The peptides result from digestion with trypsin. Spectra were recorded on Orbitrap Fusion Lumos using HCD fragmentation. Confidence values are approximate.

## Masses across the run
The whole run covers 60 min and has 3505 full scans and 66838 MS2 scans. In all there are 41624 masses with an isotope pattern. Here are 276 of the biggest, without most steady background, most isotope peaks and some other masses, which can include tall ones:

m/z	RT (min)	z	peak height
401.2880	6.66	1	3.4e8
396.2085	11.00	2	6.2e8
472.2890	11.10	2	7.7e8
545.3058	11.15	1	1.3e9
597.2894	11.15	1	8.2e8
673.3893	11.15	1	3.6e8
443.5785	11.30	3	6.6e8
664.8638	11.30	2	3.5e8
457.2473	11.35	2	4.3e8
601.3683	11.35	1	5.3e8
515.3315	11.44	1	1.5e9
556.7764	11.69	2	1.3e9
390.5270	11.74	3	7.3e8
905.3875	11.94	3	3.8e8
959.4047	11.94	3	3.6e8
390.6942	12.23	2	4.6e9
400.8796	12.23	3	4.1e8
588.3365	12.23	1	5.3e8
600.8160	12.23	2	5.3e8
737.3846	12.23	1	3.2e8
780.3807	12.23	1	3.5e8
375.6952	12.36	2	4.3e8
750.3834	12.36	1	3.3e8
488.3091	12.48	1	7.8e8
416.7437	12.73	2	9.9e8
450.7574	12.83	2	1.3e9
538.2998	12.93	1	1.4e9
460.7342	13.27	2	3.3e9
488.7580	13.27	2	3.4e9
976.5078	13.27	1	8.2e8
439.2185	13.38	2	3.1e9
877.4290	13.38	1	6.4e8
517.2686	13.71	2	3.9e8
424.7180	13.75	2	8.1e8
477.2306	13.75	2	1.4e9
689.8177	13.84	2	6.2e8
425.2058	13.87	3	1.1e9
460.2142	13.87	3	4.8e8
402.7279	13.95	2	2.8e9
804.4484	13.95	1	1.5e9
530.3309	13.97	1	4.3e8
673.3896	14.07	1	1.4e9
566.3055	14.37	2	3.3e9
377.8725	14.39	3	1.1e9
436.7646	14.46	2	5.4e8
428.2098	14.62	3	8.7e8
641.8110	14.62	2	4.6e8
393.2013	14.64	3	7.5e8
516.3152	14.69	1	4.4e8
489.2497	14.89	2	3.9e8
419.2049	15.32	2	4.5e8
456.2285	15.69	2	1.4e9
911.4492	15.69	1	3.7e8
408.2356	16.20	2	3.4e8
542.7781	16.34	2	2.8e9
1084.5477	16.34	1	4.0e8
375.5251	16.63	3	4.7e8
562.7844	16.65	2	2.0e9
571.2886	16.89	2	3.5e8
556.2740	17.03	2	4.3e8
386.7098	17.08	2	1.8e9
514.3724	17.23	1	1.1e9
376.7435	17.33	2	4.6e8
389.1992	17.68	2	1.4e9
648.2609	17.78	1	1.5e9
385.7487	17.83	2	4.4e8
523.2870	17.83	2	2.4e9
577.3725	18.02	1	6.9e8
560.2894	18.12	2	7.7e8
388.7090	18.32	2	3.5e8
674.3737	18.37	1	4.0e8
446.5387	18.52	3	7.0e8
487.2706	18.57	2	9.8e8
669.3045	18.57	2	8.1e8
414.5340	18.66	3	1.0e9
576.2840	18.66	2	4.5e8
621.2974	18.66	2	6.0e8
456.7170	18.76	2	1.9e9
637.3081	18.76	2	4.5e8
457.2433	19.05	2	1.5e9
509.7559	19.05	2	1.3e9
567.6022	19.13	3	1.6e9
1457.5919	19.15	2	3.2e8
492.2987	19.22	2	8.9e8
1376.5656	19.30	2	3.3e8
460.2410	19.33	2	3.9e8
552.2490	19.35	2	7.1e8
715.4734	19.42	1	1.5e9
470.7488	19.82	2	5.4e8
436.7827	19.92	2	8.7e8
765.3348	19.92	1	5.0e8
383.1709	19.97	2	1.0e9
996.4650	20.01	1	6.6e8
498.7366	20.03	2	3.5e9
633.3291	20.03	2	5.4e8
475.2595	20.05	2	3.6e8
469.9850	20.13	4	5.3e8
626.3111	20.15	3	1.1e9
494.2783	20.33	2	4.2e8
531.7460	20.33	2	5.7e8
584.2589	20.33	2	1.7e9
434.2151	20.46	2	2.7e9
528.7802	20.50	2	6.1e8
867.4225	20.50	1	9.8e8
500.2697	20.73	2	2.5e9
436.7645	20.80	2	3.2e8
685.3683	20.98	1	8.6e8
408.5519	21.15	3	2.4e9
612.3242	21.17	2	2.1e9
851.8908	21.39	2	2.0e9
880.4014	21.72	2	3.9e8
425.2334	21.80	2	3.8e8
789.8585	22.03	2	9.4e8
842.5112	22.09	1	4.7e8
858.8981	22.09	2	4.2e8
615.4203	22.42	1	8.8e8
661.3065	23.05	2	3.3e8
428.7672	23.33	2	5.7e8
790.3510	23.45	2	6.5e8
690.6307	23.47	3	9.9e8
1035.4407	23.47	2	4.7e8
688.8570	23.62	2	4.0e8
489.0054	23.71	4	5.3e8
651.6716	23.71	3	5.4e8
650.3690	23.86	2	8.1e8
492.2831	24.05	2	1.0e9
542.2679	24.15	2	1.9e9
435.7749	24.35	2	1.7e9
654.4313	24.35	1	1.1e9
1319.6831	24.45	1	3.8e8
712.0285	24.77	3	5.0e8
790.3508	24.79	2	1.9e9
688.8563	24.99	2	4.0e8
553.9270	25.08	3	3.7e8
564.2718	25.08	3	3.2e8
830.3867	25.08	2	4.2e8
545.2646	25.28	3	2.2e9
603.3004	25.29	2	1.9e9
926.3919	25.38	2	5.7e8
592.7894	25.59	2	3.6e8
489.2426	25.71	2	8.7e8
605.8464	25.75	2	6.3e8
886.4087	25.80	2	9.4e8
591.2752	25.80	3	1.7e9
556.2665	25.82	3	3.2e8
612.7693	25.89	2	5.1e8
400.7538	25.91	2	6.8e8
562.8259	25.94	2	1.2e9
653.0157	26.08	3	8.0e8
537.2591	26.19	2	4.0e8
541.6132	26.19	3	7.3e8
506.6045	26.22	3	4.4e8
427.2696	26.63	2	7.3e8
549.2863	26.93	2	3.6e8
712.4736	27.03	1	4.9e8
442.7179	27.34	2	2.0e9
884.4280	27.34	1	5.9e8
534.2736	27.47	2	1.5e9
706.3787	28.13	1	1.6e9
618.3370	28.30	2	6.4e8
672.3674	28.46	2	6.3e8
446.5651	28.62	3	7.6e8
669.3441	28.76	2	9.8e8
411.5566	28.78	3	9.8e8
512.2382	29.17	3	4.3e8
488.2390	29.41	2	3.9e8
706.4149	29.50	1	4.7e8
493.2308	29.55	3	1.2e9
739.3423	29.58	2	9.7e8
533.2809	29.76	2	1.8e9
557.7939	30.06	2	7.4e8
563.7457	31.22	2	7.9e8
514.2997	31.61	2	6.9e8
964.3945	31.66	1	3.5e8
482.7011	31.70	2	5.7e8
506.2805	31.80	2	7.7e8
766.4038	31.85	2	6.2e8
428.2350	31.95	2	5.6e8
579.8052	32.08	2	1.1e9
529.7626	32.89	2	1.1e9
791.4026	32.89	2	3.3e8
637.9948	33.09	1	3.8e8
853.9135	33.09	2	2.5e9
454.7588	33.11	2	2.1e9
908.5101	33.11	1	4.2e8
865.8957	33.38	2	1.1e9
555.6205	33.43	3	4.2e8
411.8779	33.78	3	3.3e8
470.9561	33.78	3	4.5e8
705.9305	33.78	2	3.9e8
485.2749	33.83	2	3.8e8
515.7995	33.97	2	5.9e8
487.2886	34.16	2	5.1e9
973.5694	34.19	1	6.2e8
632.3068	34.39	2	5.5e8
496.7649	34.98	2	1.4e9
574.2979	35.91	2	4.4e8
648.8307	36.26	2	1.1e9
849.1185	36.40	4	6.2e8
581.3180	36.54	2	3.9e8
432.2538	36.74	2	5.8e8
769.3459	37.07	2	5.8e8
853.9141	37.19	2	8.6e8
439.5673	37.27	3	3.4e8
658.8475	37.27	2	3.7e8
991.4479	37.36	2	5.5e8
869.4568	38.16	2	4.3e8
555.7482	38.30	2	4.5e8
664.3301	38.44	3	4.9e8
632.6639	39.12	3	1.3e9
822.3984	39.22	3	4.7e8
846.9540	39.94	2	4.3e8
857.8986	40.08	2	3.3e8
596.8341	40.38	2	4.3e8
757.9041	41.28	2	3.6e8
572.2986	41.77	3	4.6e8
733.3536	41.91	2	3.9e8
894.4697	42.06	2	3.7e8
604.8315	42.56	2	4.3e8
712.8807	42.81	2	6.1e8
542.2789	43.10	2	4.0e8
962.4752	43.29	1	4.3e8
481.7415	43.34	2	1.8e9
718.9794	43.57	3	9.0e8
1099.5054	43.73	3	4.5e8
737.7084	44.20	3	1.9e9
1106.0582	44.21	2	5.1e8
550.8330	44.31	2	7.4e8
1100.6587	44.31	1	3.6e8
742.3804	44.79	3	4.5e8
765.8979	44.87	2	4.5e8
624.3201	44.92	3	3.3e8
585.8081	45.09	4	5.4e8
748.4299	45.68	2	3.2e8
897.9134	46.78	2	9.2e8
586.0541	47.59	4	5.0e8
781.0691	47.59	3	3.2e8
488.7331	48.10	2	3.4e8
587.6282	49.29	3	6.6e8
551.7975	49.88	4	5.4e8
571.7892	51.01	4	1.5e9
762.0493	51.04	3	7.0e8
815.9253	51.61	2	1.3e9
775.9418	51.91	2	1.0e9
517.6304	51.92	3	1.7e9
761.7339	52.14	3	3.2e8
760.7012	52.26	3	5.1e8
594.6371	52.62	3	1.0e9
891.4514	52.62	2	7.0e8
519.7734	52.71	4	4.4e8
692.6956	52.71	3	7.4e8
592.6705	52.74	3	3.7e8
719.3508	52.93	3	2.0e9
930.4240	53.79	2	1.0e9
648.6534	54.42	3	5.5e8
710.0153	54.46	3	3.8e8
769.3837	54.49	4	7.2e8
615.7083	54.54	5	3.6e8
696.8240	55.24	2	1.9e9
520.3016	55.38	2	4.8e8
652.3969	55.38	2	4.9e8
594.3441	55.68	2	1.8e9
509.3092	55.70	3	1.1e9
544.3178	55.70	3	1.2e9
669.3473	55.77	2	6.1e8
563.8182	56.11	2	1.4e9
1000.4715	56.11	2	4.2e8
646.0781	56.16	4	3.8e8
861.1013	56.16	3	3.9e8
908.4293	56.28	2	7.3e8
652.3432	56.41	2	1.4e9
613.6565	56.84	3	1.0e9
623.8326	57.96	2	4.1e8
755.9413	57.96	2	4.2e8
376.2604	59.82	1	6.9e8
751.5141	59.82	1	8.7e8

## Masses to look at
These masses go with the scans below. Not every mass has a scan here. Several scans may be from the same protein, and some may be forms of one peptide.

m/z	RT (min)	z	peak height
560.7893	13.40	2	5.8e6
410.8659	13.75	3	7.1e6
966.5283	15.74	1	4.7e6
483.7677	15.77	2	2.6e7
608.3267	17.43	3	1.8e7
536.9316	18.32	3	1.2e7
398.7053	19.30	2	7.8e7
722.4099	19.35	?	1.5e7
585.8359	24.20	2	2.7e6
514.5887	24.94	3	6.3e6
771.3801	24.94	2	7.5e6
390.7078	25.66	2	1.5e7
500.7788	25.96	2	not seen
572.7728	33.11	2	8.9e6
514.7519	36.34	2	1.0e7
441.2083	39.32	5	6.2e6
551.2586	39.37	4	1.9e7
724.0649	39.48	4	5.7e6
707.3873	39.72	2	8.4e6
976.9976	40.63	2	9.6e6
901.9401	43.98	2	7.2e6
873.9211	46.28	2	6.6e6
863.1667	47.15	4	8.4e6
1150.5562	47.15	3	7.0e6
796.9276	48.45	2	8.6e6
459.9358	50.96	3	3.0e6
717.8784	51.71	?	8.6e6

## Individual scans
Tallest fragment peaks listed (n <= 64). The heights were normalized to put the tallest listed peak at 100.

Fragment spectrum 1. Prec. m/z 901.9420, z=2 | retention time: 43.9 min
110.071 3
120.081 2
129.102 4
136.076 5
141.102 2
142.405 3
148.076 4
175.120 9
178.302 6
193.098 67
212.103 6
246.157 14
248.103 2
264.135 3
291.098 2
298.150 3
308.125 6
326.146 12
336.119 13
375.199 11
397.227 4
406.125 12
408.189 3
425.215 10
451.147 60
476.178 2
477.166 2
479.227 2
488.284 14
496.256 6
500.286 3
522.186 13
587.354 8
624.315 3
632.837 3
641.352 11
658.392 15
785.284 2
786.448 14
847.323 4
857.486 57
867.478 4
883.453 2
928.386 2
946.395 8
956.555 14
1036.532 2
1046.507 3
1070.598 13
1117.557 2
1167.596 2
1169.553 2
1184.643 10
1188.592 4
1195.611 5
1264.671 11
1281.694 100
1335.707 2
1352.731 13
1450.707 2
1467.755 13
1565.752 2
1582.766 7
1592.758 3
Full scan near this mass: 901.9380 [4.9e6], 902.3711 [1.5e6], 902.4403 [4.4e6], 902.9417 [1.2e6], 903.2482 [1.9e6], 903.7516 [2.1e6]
Assignments:
175.120	y1+ +R
246.157	y2+ +A
375.199	y3+ +E
488.284	y4+ +I
587.354	y5+ +V
658.392	y6+ +A
786.448	y7+ +Q
857.486	y8+ +A
956.555	y9+ +V
1070.598	y10+ +N
1184.643	y11+ +N
1281.694	y12+ +P
641.352	y12++
1352.731	y13+ +A
1467.755	y14+ +D
336.119	b2+ +[Carbamidomethyl]-YD
451.147	b3+ +D
522.186	b4+ +A
847.323	b7+ +PNN
946.395	b8+ +V
1264.671	y12-NH3+
632.837	y12-NH3++
1335.707	y13-NH3+
1565.752	y15-NH3+
928.386	b8-H2O+
193.098	a1+
308.125	a2+
212.103	int PN
326.146	int PNN
425.215	int PNNV
496.256	int PNNVA
624.315	int PNNVAQ
136.076	imm(Y)
Leading candidate: [Carbamidomethyl]-YDDAPNNVAQAVIEAR
Conf.: moderate, 65%
Close rivals: YD[Carbamidomethyl]DAPNNVAQAVIEAR [very low, 5%]
The peaks do not settle the modification site.

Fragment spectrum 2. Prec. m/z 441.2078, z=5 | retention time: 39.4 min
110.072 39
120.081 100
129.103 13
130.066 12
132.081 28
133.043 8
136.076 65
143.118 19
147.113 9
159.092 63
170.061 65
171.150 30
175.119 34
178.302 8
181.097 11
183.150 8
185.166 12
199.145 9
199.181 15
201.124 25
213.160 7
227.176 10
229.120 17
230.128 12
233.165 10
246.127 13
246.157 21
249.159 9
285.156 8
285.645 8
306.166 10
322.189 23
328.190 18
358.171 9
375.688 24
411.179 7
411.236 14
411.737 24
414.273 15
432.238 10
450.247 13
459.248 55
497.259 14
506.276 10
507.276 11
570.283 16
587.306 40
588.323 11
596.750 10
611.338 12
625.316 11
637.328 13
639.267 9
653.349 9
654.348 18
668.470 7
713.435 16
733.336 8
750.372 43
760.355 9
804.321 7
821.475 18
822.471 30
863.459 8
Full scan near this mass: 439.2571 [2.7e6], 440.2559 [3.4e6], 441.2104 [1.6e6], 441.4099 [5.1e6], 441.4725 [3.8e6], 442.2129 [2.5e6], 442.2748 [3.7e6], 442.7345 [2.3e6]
Assignments:
175.119	y1+ +R
322.189	y2+ +F
459.248	y3+ +H
230.128	y3++
587.306	y4+ +Q
750.372	y5+ +Y
375.688	y5++
863.459	y6+ +L
411.179	b6++
596.750	b9++ +QEN
570.283	y4-NH3+
285.645	y4-NH3++
201.124	int LS
110.072	imm(H)
120.081	imm(F)
133.043	imm(C(cam))
136.076	imm(Y)
159.092	imm(W)
Leading candidate: WC[Carbamidomethyl]LSHHQENFLYQHFR
Conf.: very high, 99%

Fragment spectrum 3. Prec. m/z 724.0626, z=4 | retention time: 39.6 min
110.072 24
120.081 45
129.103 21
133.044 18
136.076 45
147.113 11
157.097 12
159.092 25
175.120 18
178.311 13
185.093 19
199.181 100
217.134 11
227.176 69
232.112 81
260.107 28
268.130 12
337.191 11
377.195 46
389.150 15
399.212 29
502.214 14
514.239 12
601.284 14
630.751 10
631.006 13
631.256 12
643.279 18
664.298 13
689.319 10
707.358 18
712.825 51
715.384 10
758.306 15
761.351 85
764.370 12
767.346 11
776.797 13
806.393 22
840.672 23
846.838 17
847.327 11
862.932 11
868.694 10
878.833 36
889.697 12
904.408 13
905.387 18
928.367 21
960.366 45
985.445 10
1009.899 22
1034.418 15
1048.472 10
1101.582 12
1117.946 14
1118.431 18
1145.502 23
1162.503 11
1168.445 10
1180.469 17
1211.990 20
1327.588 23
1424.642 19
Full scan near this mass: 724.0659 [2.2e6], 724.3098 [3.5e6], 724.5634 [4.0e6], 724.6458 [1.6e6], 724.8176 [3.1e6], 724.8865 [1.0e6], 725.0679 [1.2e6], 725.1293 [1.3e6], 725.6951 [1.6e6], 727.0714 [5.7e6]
Assignments:
175.120	y1+ +R
399.212	y3+ +HS
514.239	y4+ +D
643.279	y5+ +E
758.306	y6+ +D
905.387	y7+ +F
1034.418	y8+ +E
1162.503	y9+ +K
776.797	y12++ +C[Carbamidomethyl]DD
878.833	y14++ +GM[Oxidation]
960.366	y15++ +Y
1009.899	y16++ +V
1117.946	y18++ +SE
1168.445	y19++ +T
1211.990	y20++ +S
840.672	y21+++ +P
889.697	y22+++ +F
227.176	b2+ +II
1145.502	y9-NH3+
846.838	y14-CH4SO++
928.367	y15-CH4SO++
199.181	a2+
157.097	int PS-CO
185.093	int PS
502.214	int PSTSE
601.284	int PSTSEV
110.072	imm(H)
120.081	imm(F)
133.044	imm(C(cam))
136.076	imm(Y)
Leading candidate: IIFPSTSEVYGM[Oxidation]C[Carbamidomethyl]DDKEFDEDHSR
Conf.: very high, 99%

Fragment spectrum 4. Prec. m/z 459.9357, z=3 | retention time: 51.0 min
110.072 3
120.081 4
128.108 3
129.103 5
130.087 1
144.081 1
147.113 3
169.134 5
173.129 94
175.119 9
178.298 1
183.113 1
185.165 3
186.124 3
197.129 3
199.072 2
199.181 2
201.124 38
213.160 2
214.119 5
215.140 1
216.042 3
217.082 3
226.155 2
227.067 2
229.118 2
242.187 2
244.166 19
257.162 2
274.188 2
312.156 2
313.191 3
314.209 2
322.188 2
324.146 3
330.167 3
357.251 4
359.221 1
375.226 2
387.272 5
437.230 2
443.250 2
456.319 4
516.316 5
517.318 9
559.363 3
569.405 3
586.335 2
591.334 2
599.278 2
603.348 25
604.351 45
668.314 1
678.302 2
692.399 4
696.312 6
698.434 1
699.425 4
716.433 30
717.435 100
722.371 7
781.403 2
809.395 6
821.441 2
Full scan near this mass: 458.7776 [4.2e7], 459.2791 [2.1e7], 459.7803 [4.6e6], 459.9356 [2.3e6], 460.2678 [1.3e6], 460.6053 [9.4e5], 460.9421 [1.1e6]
Assignments:
147.113	y1+ +K
244.166	y2+ +P
357.251	y3+ +I
456.319	y4+ +V
569.405	y5+ +I
324.146	b2+ +WH
437.230	b3+ +L
696.312	b6+ +DSG
809.395	b7+ +L
129.103	y1-H2O+
130.087	y1-NH3+
226.155	y2-H2O+
678.302	b6-H2O+
668.314	a6+
781.403	a7+
110.072	imm(H)
Leading candidate: WHLDSGLIVIPK
Conf.: high, 90%
Further peaks fit a co-eluting peptide: SILSELVR, charge 2, m/z 458.78; its peaks: y1+ 175.119, b2+ 201.124, y2+ 274.188, b3+ 314.209, y3+ 387.272, y4+ 516.316, y5+ 603.348, y6+ 716.433

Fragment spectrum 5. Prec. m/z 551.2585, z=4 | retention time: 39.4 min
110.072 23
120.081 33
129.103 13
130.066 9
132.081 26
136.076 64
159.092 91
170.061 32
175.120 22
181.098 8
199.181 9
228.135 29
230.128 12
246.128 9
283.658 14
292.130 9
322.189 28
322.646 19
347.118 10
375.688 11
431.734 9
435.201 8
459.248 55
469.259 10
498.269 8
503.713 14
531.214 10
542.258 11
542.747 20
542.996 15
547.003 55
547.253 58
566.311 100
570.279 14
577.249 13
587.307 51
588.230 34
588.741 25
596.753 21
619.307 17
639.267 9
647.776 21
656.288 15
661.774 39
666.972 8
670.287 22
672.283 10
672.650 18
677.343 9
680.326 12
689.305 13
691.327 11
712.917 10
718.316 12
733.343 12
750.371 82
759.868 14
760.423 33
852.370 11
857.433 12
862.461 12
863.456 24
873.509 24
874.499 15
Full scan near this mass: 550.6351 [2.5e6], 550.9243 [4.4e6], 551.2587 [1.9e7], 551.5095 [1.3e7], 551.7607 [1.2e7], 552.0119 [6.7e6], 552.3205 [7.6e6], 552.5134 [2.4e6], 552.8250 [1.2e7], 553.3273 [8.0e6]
The same neutral mass as scan 2, at another charge and at about the same time. Recurring here: scan 2's y1+, y2+, y3+, y3++, y4+, y5+, y5++ and y6+.
Assignments:
175.120	y1+ +R
322.189	y2+ +F
459.248	y3+ +H
230.128	y3++
587.307	y4+ +Q
750.371	y5+ +Y
375.688	y5++
863.456	y6+ +L
759.868	y11++
619.307	y14+++ +LSH
672.650	y15+++ +C[Carbamidomethyl]
347.118	b2+ +WC[Carbamidomethyl]
596.753	b9++
670.287	b10++ +F
570.279	y4-NH3+
733.343	y5-NH3+
531.214	b8-NH3++
661.774	b10-NH3++
718.316	b11-NH3++
547.003	precursor-NH3++++
292.130	int YQ
110.072	imm(H)
120.081	imm(F)
136.076	imm(Y)
159.092	imm(W)
547.253	precursor-NH3++++ iso1
Leading candidate: WC[Carbamidomethyl]LSHHQENFLYQHFR
Conf.: very high, 99%

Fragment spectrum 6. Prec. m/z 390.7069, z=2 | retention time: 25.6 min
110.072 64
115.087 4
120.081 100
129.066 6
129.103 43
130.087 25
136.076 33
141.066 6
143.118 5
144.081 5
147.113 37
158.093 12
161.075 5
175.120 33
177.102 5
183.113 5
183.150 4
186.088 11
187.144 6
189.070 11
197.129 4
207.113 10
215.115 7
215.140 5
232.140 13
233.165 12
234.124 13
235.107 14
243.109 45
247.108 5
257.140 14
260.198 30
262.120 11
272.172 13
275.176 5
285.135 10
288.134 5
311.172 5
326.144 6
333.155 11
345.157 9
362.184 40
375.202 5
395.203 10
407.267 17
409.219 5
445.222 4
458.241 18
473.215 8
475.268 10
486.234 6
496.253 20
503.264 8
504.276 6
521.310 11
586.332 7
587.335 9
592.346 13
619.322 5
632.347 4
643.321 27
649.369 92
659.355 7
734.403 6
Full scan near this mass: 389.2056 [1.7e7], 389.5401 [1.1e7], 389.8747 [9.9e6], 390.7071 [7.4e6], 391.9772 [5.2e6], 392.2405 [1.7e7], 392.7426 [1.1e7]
Assignments:
147.113	y1+ +K
260.198	y2+ +L
407.267	y3+ +F
521.310	y4+ +N
592.346	y5+ +A
649.369	y6+ +G
189.070	b2+ +MG
129.103	y1-H2O+
130.087	y1-NH3+
632.347	y6-NH3+
161.075	a2+
243.109	int GAN
333.155	int ANF
375.202	int NFL
120.081	imm(F)
Leading candidate: MGANFLK
Conf.: very high, 99%

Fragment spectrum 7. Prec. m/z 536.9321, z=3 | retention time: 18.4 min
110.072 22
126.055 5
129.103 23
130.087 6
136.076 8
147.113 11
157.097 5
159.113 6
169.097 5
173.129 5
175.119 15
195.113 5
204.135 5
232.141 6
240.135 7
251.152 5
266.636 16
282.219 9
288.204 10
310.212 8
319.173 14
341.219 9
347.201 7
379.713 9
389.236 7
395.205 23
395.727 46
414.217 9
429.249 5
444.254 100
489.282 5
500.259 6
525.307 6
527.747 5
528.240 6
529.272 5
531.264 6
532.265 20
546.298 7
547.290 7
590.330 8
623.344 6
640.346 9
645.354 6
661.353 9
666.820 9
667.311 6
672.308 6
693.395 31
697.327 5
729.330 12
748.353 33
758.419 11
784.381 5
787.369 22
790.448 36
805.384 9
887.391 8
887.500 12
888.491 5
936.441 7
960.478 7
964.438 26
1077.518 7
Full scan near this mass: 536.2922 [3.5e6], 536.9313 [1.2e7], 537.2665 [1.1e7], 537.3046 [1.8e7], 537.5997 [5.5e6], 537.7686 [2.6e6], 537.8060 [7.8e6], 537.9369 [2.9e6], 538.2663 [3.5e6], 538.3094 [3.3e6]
Assignments: no assignments
Leading candidate: no reliable match

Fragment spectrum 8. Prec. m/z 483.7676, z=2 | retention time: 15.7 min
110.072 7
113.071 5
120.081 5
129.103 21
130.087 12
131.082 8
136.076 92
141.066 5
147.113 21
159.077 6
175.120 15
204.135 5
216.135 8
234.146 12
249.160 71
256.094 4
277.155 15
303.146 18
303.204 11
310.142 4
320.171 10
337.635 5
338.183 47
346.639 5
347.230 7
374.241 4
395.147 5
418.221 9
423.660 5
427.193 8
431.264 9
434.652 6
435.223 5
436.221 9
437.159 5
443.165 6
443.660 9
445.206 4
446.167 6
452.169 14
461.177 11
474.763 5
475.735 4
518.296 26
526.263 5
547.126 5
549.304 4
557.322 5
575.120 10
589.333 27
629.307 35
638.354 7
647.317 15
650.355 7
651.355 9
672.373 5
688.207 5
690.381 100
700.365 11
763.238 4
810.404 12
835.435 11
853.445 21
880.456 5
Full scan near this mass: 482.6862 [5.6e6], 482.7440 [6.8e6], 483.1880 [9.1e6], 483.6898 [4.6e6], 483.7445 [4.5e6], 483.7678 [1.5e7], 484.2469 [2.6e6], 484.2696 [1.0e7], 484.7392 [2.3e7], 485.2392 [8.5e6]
Assignments:
147.113	y1+ +K
303.204	y3+ +GV
374.241	y4+ +A
431.264	y5+ +G
216.135	y5++
518.296	y6+ +S
589.333	y7+ +A
690.381	y8+ +T
853.445	y9+ +Y
277.155	b2+ +LY
129.103	y1-H2O+
130.087	y1-NH3+
672.373	y8-H2O+
835.435	y9-H2O+
418.221	y9-H2O++
249.160	a2+
474.763	precursor-H2O++
131.082	int AS-CO
141.066	int AS-H2O
159.077	int AS
136.076	imm(Y)
Leading candidate: LYTASGAGVK
Conf.: very high, 99%

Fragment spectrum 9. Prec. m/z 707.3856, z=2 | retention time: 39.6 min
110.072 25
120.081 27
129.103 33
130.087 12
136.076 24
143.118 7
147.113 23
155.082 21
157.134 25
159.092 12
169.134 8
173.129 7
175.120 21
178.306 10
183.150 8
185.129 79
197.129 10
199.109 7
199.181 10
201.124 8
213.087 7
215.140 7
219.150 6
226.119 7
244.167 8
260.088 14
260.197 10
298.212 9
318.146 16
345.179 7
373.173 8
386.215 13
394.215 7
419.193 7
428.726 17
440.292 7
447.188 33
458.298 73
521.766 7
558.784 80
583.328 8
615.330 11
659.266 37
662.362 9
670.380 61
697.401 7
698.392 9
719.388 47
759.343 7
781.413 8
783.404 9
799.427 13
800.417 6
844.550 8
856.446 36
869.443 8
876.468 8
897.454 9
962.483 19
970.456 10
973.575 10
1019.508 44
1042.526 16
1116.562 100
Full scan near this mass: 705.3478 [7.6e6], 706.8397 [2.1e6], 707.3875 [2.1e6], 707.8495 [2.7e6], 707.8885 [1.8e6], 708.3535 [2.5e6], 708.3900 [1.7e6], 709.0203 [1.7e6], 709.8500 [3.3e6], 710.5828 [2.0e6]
Assignments: no assignments
Leading candidate: unassigned

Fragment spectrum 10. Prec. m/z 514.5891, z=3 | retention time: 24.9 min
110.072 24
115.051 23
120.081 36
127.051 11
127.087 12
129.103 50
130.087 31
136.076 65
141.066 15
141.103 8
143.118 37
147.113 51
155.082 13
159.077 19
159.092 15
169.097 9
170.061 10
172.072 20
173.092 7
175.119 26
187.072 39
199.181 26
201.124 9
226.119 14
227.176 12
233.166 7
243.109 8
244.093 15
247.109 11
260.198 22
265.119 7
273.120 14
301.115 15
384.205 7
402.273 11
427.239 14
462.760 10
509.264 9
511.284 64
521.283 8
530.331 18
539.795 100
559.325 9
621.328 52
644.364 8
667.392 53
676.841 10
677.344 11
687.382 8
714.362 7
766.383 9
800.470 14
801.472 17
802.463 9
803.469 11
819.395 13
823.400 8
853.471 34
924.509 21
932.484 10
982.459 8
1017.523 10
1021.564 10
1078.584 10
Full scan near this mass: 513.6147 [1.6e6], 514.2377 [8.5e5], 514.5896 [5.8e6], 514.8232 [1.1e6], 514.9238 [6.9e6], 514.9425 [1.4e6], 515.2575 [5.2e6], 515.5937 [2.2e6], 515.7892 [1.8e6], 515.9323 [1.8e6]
Assignments:
147.113	y1+ +K
260.198	y2+ +L
402.273	y4+ +AA
530.331	y5+ +Q
667.392	y6+ +H
853.471	y7+ +W
427.239	y7++
924.509	y8+ +A
462.760	y8++
1021.564	y9+ +P
511.284	y9++
1078.584	y10+ +G
539.795	y10++
621.328	y11++ +Y
714.362	y13++ +GE
115.051	b2+ +GG
172.072	b3+ +G
301.115	b4+ +E
129.103	y1-H2O+
130.087	y1-NH3+
676.841	y12-H2O++
273.120	a4+
127.087	int GP-CO
141.103	int PA-CO
155.082	int GP
159.077	int GE-CO
169.097	int PA
187.072	int GE
226.119	int GPA
244.093	int GGE
110.072	imm(H)
136.076	imm(Y)
159.092	imm(W)
677.344	y12-H2O++ iso1
Leading candidate: GGGEYGPAWHQAALK
Conf.: very high, 99%

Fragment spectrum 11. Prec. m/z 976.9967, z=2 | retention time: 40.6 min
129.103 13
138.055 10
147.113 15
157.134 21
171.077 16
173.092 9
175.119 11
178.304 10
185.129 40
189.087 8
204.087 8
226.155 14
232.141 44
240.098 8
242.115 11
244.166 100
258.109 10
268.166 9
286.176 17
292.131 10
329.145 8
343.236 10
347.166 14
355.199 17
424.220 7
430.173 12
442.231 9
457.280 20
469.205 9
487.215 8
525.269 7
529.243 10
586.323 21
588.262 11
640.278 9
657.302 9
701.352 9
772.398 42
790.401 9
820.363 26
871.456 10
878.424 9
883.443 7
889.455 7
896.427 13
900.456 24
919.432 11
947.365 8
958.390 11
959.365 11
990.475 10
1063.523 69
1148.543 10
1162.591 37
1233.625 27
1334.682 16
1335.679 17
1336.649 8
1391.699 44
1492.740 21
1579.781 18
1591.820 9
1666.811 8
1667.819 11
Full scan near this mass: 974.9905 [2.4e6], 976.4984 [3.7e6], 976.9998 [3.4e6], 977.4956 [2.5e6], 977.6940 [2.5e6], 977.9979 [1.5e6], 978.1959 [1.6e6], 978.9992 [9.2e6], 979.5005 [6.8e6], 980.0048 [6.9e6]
Assignments:
147.113	y1+ +K
244.166	y2+ +P
343.236	y3+ +V
457.280	y4+ +N
586.323	y5+ +E
772.398	y6+ +W
900.456	y7+ +Q
1063.523	y8+ +Y
889.455	b10+
129.103	y1-H2O+
226.155	y2-H2O+
883.443	y7-NH3+
871.456	b10-H2O+
1162.591	b12-H2O+
268.166	int TAI-H2O
286.176	int TAI
430.173	int WEN
529.243	int WENV
Leading candidate: IGTSSTGTAIYQWENVPK isolated at M+1
Conf.: moderate, 75%
Close rivals: IGTSTSGTAIYQWENVPK isolated at M+1 [very low, 10%]
The order of two neighbouring residues is in doubt.

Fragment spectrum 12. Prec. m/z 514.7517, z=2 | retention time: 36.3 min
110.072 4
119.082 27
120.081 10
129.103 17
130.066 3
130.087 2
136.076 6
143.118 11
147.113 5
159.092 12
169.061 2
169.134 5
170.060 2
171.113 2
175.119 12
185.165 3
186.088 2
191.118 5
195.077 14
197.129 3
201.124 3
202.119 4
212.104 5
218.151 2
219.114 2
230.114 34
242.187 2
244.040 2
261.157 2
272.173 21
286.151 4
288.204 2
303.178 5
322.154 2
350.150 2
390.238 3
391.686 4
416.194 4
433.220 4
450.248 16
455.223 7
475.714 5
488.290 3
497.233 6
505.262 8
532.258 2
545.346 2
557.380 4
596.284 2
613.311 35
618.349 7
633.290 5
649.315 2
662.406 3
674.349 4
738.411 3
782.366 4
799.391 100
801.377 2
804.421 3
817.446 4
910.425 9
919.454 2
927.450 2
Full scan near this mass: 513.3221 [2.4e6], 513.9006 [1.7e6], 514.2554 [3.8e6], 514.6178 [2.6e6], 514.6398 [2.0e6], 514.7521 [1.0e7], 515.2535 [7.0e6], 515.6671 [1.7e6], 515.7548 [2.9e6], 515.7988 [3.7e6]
Assignments:
175.119	y1+ +R
303.178	y2+ +Q
450.248	y3+ +F
613.311	y4+ +Y
799.391	y5+ +W
927.450	y6+ +Q
230.114	b2+ +TQ
416.194	b3+ +W
286.151	y2-NH3+
433.220	y3-NH3+
596.284	y4-NH3+
782.366	y5-NH3+
391.686	y5-NH3++
910.425	y6-NH3+
212.104	b2-H2O+
202.119	a2+
322.154	int WY-CO
350.150	int WY
120.081	imm(F)
136.076	imm(Y)
159.092	imm(W)
Leading candidate: TQWYFQR
Conf.: very high, 99%

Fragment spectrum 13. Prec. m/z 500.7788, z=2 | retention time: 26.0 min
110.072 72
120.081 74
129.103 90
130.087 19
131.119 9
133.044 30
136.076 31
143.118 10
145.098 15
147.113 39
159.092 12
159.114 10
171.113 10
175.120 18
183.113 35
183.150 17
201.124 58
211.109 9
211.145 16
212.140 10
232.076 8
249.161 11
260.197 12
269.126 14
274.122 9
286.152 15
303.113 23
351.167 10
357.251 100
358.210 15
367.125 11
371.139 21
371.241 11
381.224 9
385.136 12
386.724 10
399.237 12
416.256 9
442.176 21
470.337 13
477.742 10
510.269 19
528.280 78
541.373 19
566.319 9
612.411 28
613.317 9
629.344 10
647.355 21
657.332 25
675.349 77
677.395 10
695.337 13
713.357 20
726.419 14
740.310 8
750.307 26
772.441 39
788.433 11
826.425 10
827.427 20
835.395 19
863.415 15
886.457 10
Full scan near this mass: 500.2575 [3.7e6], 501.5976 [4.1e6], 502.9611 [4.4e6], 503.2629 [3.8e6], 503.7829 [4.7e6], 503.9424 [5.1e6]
Assignments:
147.113	y1+ +K
260.197	y2+ +L
357.251	y3+ +P
470.337	y4+ +I
541.373	y5+ +A
612.411	y6+ +A
772.441	y7+ +C[Carbamidomethyl]
386.724	y7++
129.103	y1-H2O+
130.087	y1-NH3+
211.109	b2-H2O+
371.139	b3-H2O+
442.176	b4-H2O+
201.124	a2+
303.113	int C[Carbamidomethyl]AA
133.044	imm(C(cam))
Leading candidate: EVC[Carbamidomethyl]AAIPLK
Conf.: very high, 99%

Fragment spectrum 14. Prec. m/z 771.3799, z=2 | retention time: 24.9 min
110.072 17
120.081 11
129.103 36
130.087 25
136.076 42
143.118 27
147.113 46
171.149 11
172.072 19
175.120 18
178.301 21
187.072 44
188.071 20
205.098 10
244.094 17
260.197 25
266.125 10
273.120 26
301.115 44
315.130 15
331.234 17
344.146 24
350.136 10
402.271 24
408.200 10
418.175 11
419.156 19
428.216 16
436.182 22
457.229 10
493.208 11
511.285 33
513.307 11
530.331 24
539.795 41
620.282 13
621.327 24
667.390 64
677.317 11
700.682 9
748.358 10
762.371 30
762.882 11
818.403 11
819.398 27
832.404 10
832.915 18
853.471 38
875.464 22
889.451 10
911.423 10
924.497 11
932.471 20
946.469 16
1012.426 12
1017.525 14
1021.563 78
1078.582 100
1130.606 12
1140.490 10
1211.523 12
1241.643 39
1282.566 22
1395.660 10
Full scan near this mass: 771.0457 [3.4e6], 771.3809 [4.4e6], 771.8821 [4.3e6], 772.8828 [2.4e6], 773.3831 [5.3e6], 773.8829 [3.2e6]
The same neutral mass as scan 10, in a different charge state and at about the same time. Shared peaks include that scan's y6+, y7+, y8+, y9+, y9++, y10+, y10++ and y11++.
Assignments:
147.113	y1+ +K
260.197	y2+ +L
331.234	y3+ +A
402.271	y4+ +A
530.331	y5+ +Q
667.390	y6+ +H
853.471	y7+ +W
924.497	y8+ +A
1021.563	y9+ +P
511.285	y9++
1078.582	y10+ +G
539.795	y10++
1241.643	y11+ +Y
621.327	y11++
172.072	b3+ +GGG
301.115	b4+ +E
1012.426	b10+
1140.490	b11+ +Q
1211.523	b12+ +A
1282.566	b13+ +A
1395.660	b14+ +L
129.103	y1-H2O+
130.087	y1-NH3+
513.307	y5-NH3+
273.120	a4+
762.371	precursor-H2O++
187.072	int GE
244.094	int GGE
266.125	int HQ
350.136	int GEY
408.200	int HQAA
110.072	imm(H)
136.076	imm(Y)
Leading candidate: GGGEYGPAWHQAALK
Conf.: very high, 99%

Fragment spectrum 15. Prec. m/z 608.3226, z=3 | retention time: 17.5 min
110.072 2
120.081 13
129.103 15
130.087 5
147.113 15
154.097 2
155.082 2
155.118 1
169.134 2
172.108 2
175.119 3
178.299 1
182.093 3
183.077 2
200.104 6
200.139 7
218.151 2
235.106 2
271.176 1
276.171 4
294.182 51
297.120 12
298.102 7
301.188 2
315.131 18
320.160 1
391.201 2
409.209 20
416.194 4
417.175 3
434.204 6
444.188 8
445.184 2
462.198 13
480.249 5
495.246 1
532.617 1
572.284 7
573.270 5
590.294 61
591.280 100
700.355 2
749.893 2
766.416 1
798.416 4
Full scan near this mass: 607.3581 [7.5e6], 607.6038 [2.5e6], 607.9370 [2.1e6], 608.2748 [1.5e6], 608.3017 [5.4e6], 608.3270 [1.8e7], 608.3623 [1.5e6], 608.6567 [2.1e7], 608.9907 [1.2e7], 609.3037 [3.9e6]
Assignments:
147.113	y1+ +K
301.188	y3+ +PG
700.355	y13++
749.893	y14++ +V
798.416	y15++ +P
532.617	y15+++
129.103	y1-H2O+
130.087	y1-NH3+
766.416	y15-CH4SO++
200.139	a2+
110.072	imm(H)
Leading candidate: NIPVGSTVHNVEM[Oxidation]KPGK
Conf.: high, 85%

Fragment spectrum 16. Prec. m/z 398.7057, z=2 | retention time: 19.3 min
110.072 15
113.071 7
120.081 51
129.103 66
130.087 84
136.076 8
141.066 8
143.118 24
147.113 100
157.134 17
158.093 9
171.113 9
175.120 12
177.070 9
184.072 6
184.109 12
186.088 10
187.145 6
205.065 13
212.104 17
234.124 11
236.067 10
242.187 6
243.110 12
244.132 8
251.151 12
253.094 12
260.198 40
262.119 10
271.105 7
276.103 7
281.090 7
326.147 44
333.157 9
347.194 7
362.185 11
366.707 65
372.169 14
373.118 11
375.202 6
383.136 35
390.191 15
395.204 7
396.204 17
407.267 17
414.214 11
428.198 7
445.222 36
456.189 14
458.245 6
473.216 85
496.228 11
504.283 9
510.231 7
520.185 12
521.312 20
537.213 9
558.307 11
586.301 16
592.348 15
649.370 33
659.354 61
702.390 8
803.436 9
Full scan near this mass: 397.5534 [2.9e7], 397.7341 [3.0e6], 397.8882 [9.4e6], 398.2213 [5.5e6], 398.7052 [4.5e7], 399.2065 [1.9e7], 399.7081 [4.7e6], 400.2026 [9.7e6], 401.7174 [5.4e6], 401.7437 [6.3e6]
Compared with scan 6, this peptide measures about 16.00 Da heavier. Shared peaks include scan 6's y1+, y2+, y3+, y4+, y5+ and y6+. Shifted by that mass: scan 6's b2+ to 205.065.
Assignments:
147.113	y1+ +K
260.198	y2+ +L
407.267	y3+ +F
521.312	y4+ +N
592.348	y5+ +A
649.370	y6+ +G
205.065	b2+ +M[Oxidation]G
276.103	b3+ +A
537.213	b5+ +NF
129.103	y1-H2O+
130.087	y1-NH3+
242.187	y2-H2O+
504.283	y4-NH3+
141.066	b2-CH4SO+
212.104	b3-CH4SO+
326.147	b4-CH4SO+
373.118	b4-NH3+
473.216	b5-CH4SO+
520.185	b5-NH3+
586.301	b6-CH4SO+
177.070	a2+
366.707	precursor-CH4SO++
390.191	precursor-NH3++
243.110	int GAN
333.157	int ANF
375.202	int NFL
120.081	imm(F)
Leading candidate: M[Oxidation]GANFLK
Conf.: very high, 99%

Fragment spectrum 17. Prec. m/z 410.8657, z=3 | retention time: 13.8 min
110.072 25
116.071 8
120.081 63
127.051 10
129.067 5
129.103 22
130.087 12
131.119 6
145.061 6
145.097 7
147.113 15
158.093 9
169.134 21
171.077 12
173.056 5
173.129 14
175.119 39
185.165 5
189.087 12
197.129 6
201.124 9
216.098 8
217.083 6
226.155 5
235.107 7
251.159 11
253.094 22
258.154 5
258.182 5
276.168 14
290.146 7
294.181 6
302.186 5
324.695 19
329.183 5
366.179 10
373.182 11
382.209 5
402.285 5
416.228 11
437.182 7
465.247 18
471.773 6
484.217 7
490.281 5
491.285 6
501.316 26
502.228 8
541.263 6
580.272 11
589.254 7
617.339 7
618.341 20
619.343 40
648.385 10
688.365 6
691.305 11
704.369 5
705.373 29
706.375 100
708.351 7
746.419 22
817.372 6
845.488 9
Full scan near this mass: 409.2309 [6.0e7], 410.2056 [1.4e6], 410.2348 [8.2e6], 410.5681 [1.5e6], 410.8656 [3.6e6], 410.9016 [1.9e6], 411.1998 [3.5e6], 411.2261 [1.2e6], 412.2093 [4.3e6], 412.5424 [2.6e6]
Assignments:
175.119	y1+ +R
290.146	y2+ +D
437.182	y3+ +M[Oxidation]
465.247	b4+
158.093	y1-NH3+
373.182	y3-CH4SO+
502.228	y4-CH4SO+
589.254	y5-CH4SO+
817.372	y7-CH4SO+
185.165	a2+
110.072	imm(H)
Leading candidate: VIHN[Deamidated]ISEM[Oxidation]DR
Conf.: low, 50%

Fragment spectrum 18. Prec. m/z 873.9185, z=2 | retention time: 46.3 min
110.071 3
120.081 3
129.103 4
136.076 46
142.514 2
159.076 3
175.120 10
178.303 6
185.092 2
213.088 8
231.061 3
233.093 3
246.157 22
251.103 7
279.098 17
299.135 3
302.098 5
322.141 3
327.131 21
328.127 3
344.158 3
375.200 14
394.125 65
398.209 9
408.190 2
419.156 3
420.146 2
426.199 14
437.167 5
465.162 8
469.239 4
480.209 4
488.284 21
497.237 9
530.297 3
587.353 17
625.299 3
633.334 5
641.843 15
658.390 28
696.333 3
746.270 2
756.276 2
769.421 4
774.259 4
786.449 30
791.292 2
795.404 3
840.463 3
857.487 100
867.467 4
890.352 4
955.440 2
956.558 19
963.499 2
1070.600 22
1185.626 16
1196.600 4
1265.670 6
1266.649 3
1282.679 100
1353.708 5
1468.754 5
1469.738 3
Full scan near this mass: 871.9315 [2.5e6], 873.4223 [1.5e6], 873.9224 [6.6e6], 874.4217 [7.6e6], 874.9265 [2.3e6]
Assignments:
175.120	y1+ +R
246.157	y2+ +A
375.200	y3+ +E
488.284	y4+ +I
587.353	y5+ +V
658.390	y6+ +A
786.449	y7+ +Q
857.487	y8+ +A
956.558	y9+ +V
1070.600	y10+ +N
1185.626	y11+ +N[Deamidated]
1282.679	y12+ +P
641.843	y12++
1353.708	y13+ +A
1468.754	y14+ +D
279.098	b2+ +YD
394.125	b3+ +D
465.162	b4+ +A
791.292	b7+ +PN[Deamidated]N
890.352	b8+ +V
769.421	y7-NH3+
840.463	y8-NH3+
633.334	y12-NH3++
774.259	b7-NH3+
251.103	a2+
437.167	a4+
185.092	int PN[Deamidated]-CO
213.088	int PN[Deamidated]
231.061	int DD
302.098	int DDA
327.131	int PN[Deamidated]N
426.199	int PN[Deamidated]NV
497.237	int PN[Deamidated]NVA
625.299	int PN[Deamidated]NVAQ
136.076	imm(Y)
Leading candidate: YDDAPN[Deamidated]NVAQAVIEAR
Conf.: high, 95%

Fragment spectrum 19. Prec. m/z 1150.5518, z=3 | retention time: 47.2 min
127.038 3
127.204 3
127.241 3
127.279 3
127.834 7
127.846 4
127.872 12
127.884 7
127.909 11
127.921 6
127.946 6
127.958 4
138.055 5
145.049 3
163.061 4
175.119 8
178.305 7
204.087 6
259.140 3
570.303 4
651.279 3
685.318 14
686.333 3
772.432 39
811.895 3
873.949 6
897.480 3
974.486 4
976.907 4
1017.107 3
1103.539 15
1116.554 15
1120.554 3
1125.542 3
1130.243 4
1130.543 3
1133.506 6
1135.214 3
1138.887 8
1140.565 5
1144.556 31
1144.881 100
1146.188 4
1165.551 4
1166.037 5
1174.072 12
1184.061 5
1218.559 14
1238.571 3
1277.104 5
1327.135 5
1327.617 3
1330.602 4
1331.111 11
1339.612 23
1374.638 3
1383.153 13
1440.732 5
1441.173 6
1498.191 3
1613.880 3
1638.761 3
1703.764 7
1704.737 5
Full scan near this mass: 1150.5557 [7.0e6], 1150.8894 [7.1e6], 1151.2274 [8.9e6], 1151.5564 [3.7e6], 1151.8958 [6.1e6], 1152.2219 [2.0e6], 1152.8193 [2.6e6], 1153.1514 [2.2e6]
Assignments: no assignments
Leading candidate: not identified

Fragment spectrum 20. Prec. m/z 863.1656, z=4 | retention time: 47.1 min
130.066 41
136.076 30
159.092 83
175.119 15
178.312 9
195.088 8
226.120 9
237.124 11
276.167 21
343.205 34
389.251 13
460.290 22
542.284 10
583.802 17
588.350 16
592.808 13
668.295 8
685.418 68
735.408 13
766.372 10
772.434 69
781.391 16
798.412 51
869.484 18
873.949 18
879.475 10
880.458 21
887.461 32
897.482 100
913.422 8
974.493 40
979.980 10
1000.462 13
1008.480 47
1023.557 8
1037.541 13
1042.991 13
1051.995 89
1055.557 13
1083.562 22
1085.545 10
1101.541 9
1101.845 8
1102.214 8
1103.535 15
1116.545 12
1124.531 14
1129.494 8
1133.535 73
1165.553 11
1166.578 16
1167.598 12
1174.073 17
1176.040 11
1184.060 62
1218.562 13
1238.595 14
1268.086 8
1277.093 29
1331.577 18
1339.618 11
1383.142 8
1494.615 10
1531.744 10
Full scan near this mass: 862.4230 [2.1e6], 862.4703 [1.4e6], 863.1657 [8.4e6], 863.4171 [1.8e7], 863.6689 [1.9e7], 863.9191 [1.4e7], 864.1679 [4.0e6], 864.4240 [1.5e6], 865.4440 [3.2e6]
Assignments: no assignments
Leading candidate: none found

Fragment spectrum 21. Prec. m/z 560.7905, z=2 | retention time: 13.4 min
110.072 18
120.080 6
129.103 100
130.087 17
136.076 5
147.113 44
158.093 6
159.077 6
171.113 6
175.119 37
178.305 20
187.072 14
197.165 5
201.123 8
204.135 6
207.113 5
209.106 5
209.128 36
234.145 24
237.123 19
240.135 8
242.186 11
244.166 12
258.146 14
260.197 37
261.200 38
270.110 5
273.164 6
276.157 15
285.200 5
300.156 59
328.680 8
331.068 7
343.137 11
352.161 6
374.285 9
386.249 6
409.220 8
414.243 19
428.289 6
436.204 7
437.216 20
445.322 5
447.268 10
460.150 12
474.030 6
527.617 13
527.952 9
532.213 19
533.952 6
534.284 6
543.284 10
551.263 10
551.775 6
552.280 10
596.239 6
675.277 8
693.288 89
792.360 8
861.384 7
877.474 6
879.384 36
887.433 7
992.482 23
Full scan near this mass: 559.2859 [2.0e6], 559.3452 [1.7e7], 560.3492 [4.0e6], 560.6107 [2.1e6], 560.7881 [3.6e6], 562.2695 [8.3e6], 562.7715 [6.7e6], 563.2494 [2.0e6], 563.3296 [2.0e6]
Assignments:
147.113	y1+ +K
234.145	y2+ +S
436.204	y4+ +SD
596.239	y5+ +C[Carbamidomethyl]
693.288	y6+ +P
792.360	y7+ +V
879.384	y8+ +S
992.482	y9+ +L
242.186	b2+ +KL
428.289	b4+ +SV
887.433	b8+
129.103	y1-H2O+
130.087	y1-NH3+
675.277	y6-H2O+
861.384	y8-H2O+
551.775	precursor-H2O++
552.280	precursor-NH3++
460.150	int PC[Carbamidomethyl]SD
Leading candidate: KLSVPC[Carbamidomethyl]SDSK
Conf.: very high, 99%

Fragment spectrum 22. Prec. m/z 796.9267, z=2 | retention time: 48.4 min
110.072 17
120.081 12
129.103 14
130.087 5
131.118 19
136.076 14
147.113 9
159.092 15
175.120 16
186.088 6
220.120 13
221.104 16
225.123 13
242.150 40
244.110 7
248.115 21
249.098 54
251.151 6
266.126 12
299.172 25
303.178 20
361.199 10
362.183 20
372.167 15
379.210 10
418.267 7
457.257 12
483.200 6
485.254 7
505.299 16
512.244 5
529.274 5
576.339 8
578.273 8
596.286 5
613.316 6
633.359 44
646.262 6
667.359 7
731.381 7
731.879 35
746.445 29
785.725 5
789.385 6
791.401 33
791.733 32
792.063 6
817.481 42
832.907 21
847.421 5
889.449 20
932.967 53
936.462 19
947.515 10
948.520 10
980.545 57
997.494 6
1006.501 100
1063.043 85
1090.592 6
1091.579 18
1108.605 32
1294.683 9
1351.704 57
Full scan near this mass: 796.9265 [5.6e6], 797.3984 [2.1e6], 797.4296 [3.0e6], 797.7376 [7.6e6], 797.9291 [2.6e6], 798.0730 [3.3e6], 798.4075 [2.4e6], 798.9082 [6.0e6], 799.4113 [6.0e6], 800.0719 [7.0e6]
Assignments:
147.113	y1+ +K
418.267	y4+ +GTI
505.299	y5+ +S
576.339	y6+ +A
633.359	y7+ +G
746.445	y8+ +L
817.481	y9+ +A
980.545	y10+ +Y
1108.605	y11+ +Q
1294.683	y12+ +W
1351.704	y13+ +G
242.150	b2+ +IQ
299.172	b3+ +G
485.254	b4+ +W
613.316	b5+ +Q
847.421	b7+ +YA
129.103	y1-H2O+
130.087	y1-NH3+
1090.592	y11-H2O+
1091.579	y11-NH3+
731.381	y14-H2O++
731.879	y14-NH3++
225.123	b2-NH3+
596.286	b5-NH3+
457.257	a4+
186.088	int QG
244.110	int GW
372.167	int QGW
136.076	imm(Y)
159.092	imm(W)
Leading candidate: IQGWQYALGASGTIK
Conf.: very high, 99%

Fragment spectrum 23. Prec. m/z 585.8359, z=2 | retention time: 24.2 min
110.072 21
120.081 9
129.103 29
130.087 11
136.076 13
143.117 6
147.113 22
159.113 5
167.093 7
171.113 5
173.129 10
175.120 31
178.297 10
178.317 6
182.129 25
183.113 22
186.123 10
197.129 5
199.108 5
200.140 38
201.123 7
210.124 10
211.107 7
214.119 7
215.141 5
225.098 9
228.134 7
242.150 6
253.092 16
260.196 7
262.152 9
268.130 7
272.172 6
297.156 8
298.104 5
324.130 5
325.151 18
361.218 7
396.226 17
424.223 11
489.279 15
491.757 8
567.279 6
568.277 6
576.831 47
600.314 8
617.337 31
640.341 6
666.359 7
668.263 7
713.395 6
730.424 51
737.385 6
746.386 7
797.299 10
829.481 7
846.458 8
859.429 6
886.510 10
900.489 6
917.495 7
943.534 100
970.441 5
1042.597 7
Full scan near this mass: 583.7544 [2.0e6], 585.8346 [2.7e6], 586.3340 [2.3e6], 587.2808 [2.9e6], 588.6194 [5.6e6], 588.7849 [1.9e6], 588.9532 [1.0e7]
Assignments:
175.120	y1+ +R
262.152	y2+ +S
361.218	y3+ +V
489.279	y4+ +Q
617.337	y5+ +Q
730.424	y6+ +L
829.481	y7+ +V
886.510	y8+ +G
943.534	y9+ +G
1042.597	y10+ +V
228.134	b2+ +QV
600.314	y5-NH3+
713.395	y6-NH3+
210.124	b2-H2O+
211.107	b2-NH3+
268.130	b3-NH3+
325.151	b4-NH3+
424.223	b5-NH3+
200.140	a2+
576.831	precursor-H2O++
214.119	int VGG
242.150	int LQ
Leading candidate: QVGGVLQQVSR
Conf.: very high, 99%

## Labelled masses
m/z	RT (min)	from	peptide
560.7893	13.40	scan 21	KLSVPC[Carbamidomethyl]SDSK
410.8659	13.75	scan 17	VIHN[Deamidated]ISEM[Oxidation]DR (uncertain)
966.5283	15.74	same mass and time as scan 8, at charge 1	LYTASGAGVK
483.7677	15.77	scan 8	LYTASGAGVK
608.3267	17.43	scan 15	NIPVGSTVHNVEM[Oxidation]KPGK
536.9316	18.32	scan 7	no label
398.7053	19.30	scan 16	M[Oxidation]GANFLK
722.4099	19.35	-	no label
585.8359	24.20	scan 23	QVGGVLQQVSR
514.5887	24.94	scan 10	GGGEYGPAWHQAALK
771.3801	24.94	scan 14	GGGEYGPAWHQAALK
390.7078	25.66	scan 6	MGANFLK
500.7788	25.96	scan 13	EVC[Carbamidomethyl]AAIPLK
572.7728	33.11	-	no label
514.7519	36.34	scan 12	TQWYFQR
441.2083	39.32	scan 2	WC[Carbamidomethyl]LSHHQENFLYQHFR
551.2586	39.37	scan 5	WC[Carbamidomethyl]LSHHQENFLYQHFR
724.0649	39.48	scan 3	IIFPSTSEVYGM[Oxidation]C[Carbamidomethyl]DDKEFDEDHSR
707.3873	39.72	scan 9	no label
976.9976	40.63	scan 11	IGTSSTGTAIYQWENVPK isolated at M+1 (uncertain)
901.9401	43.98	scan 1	[Carbamidomethyl]-YDDAPNNVAQAVIEAR (uncertain)
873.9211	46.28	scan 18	YDDAPN[Deamidated]NVAQAVIEAR
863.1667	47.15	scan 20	no label
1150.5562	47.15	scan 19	no label
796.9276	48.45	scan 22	IQGWQYALGASGTIK
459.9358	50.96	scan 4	WHLDSGLIVIPK
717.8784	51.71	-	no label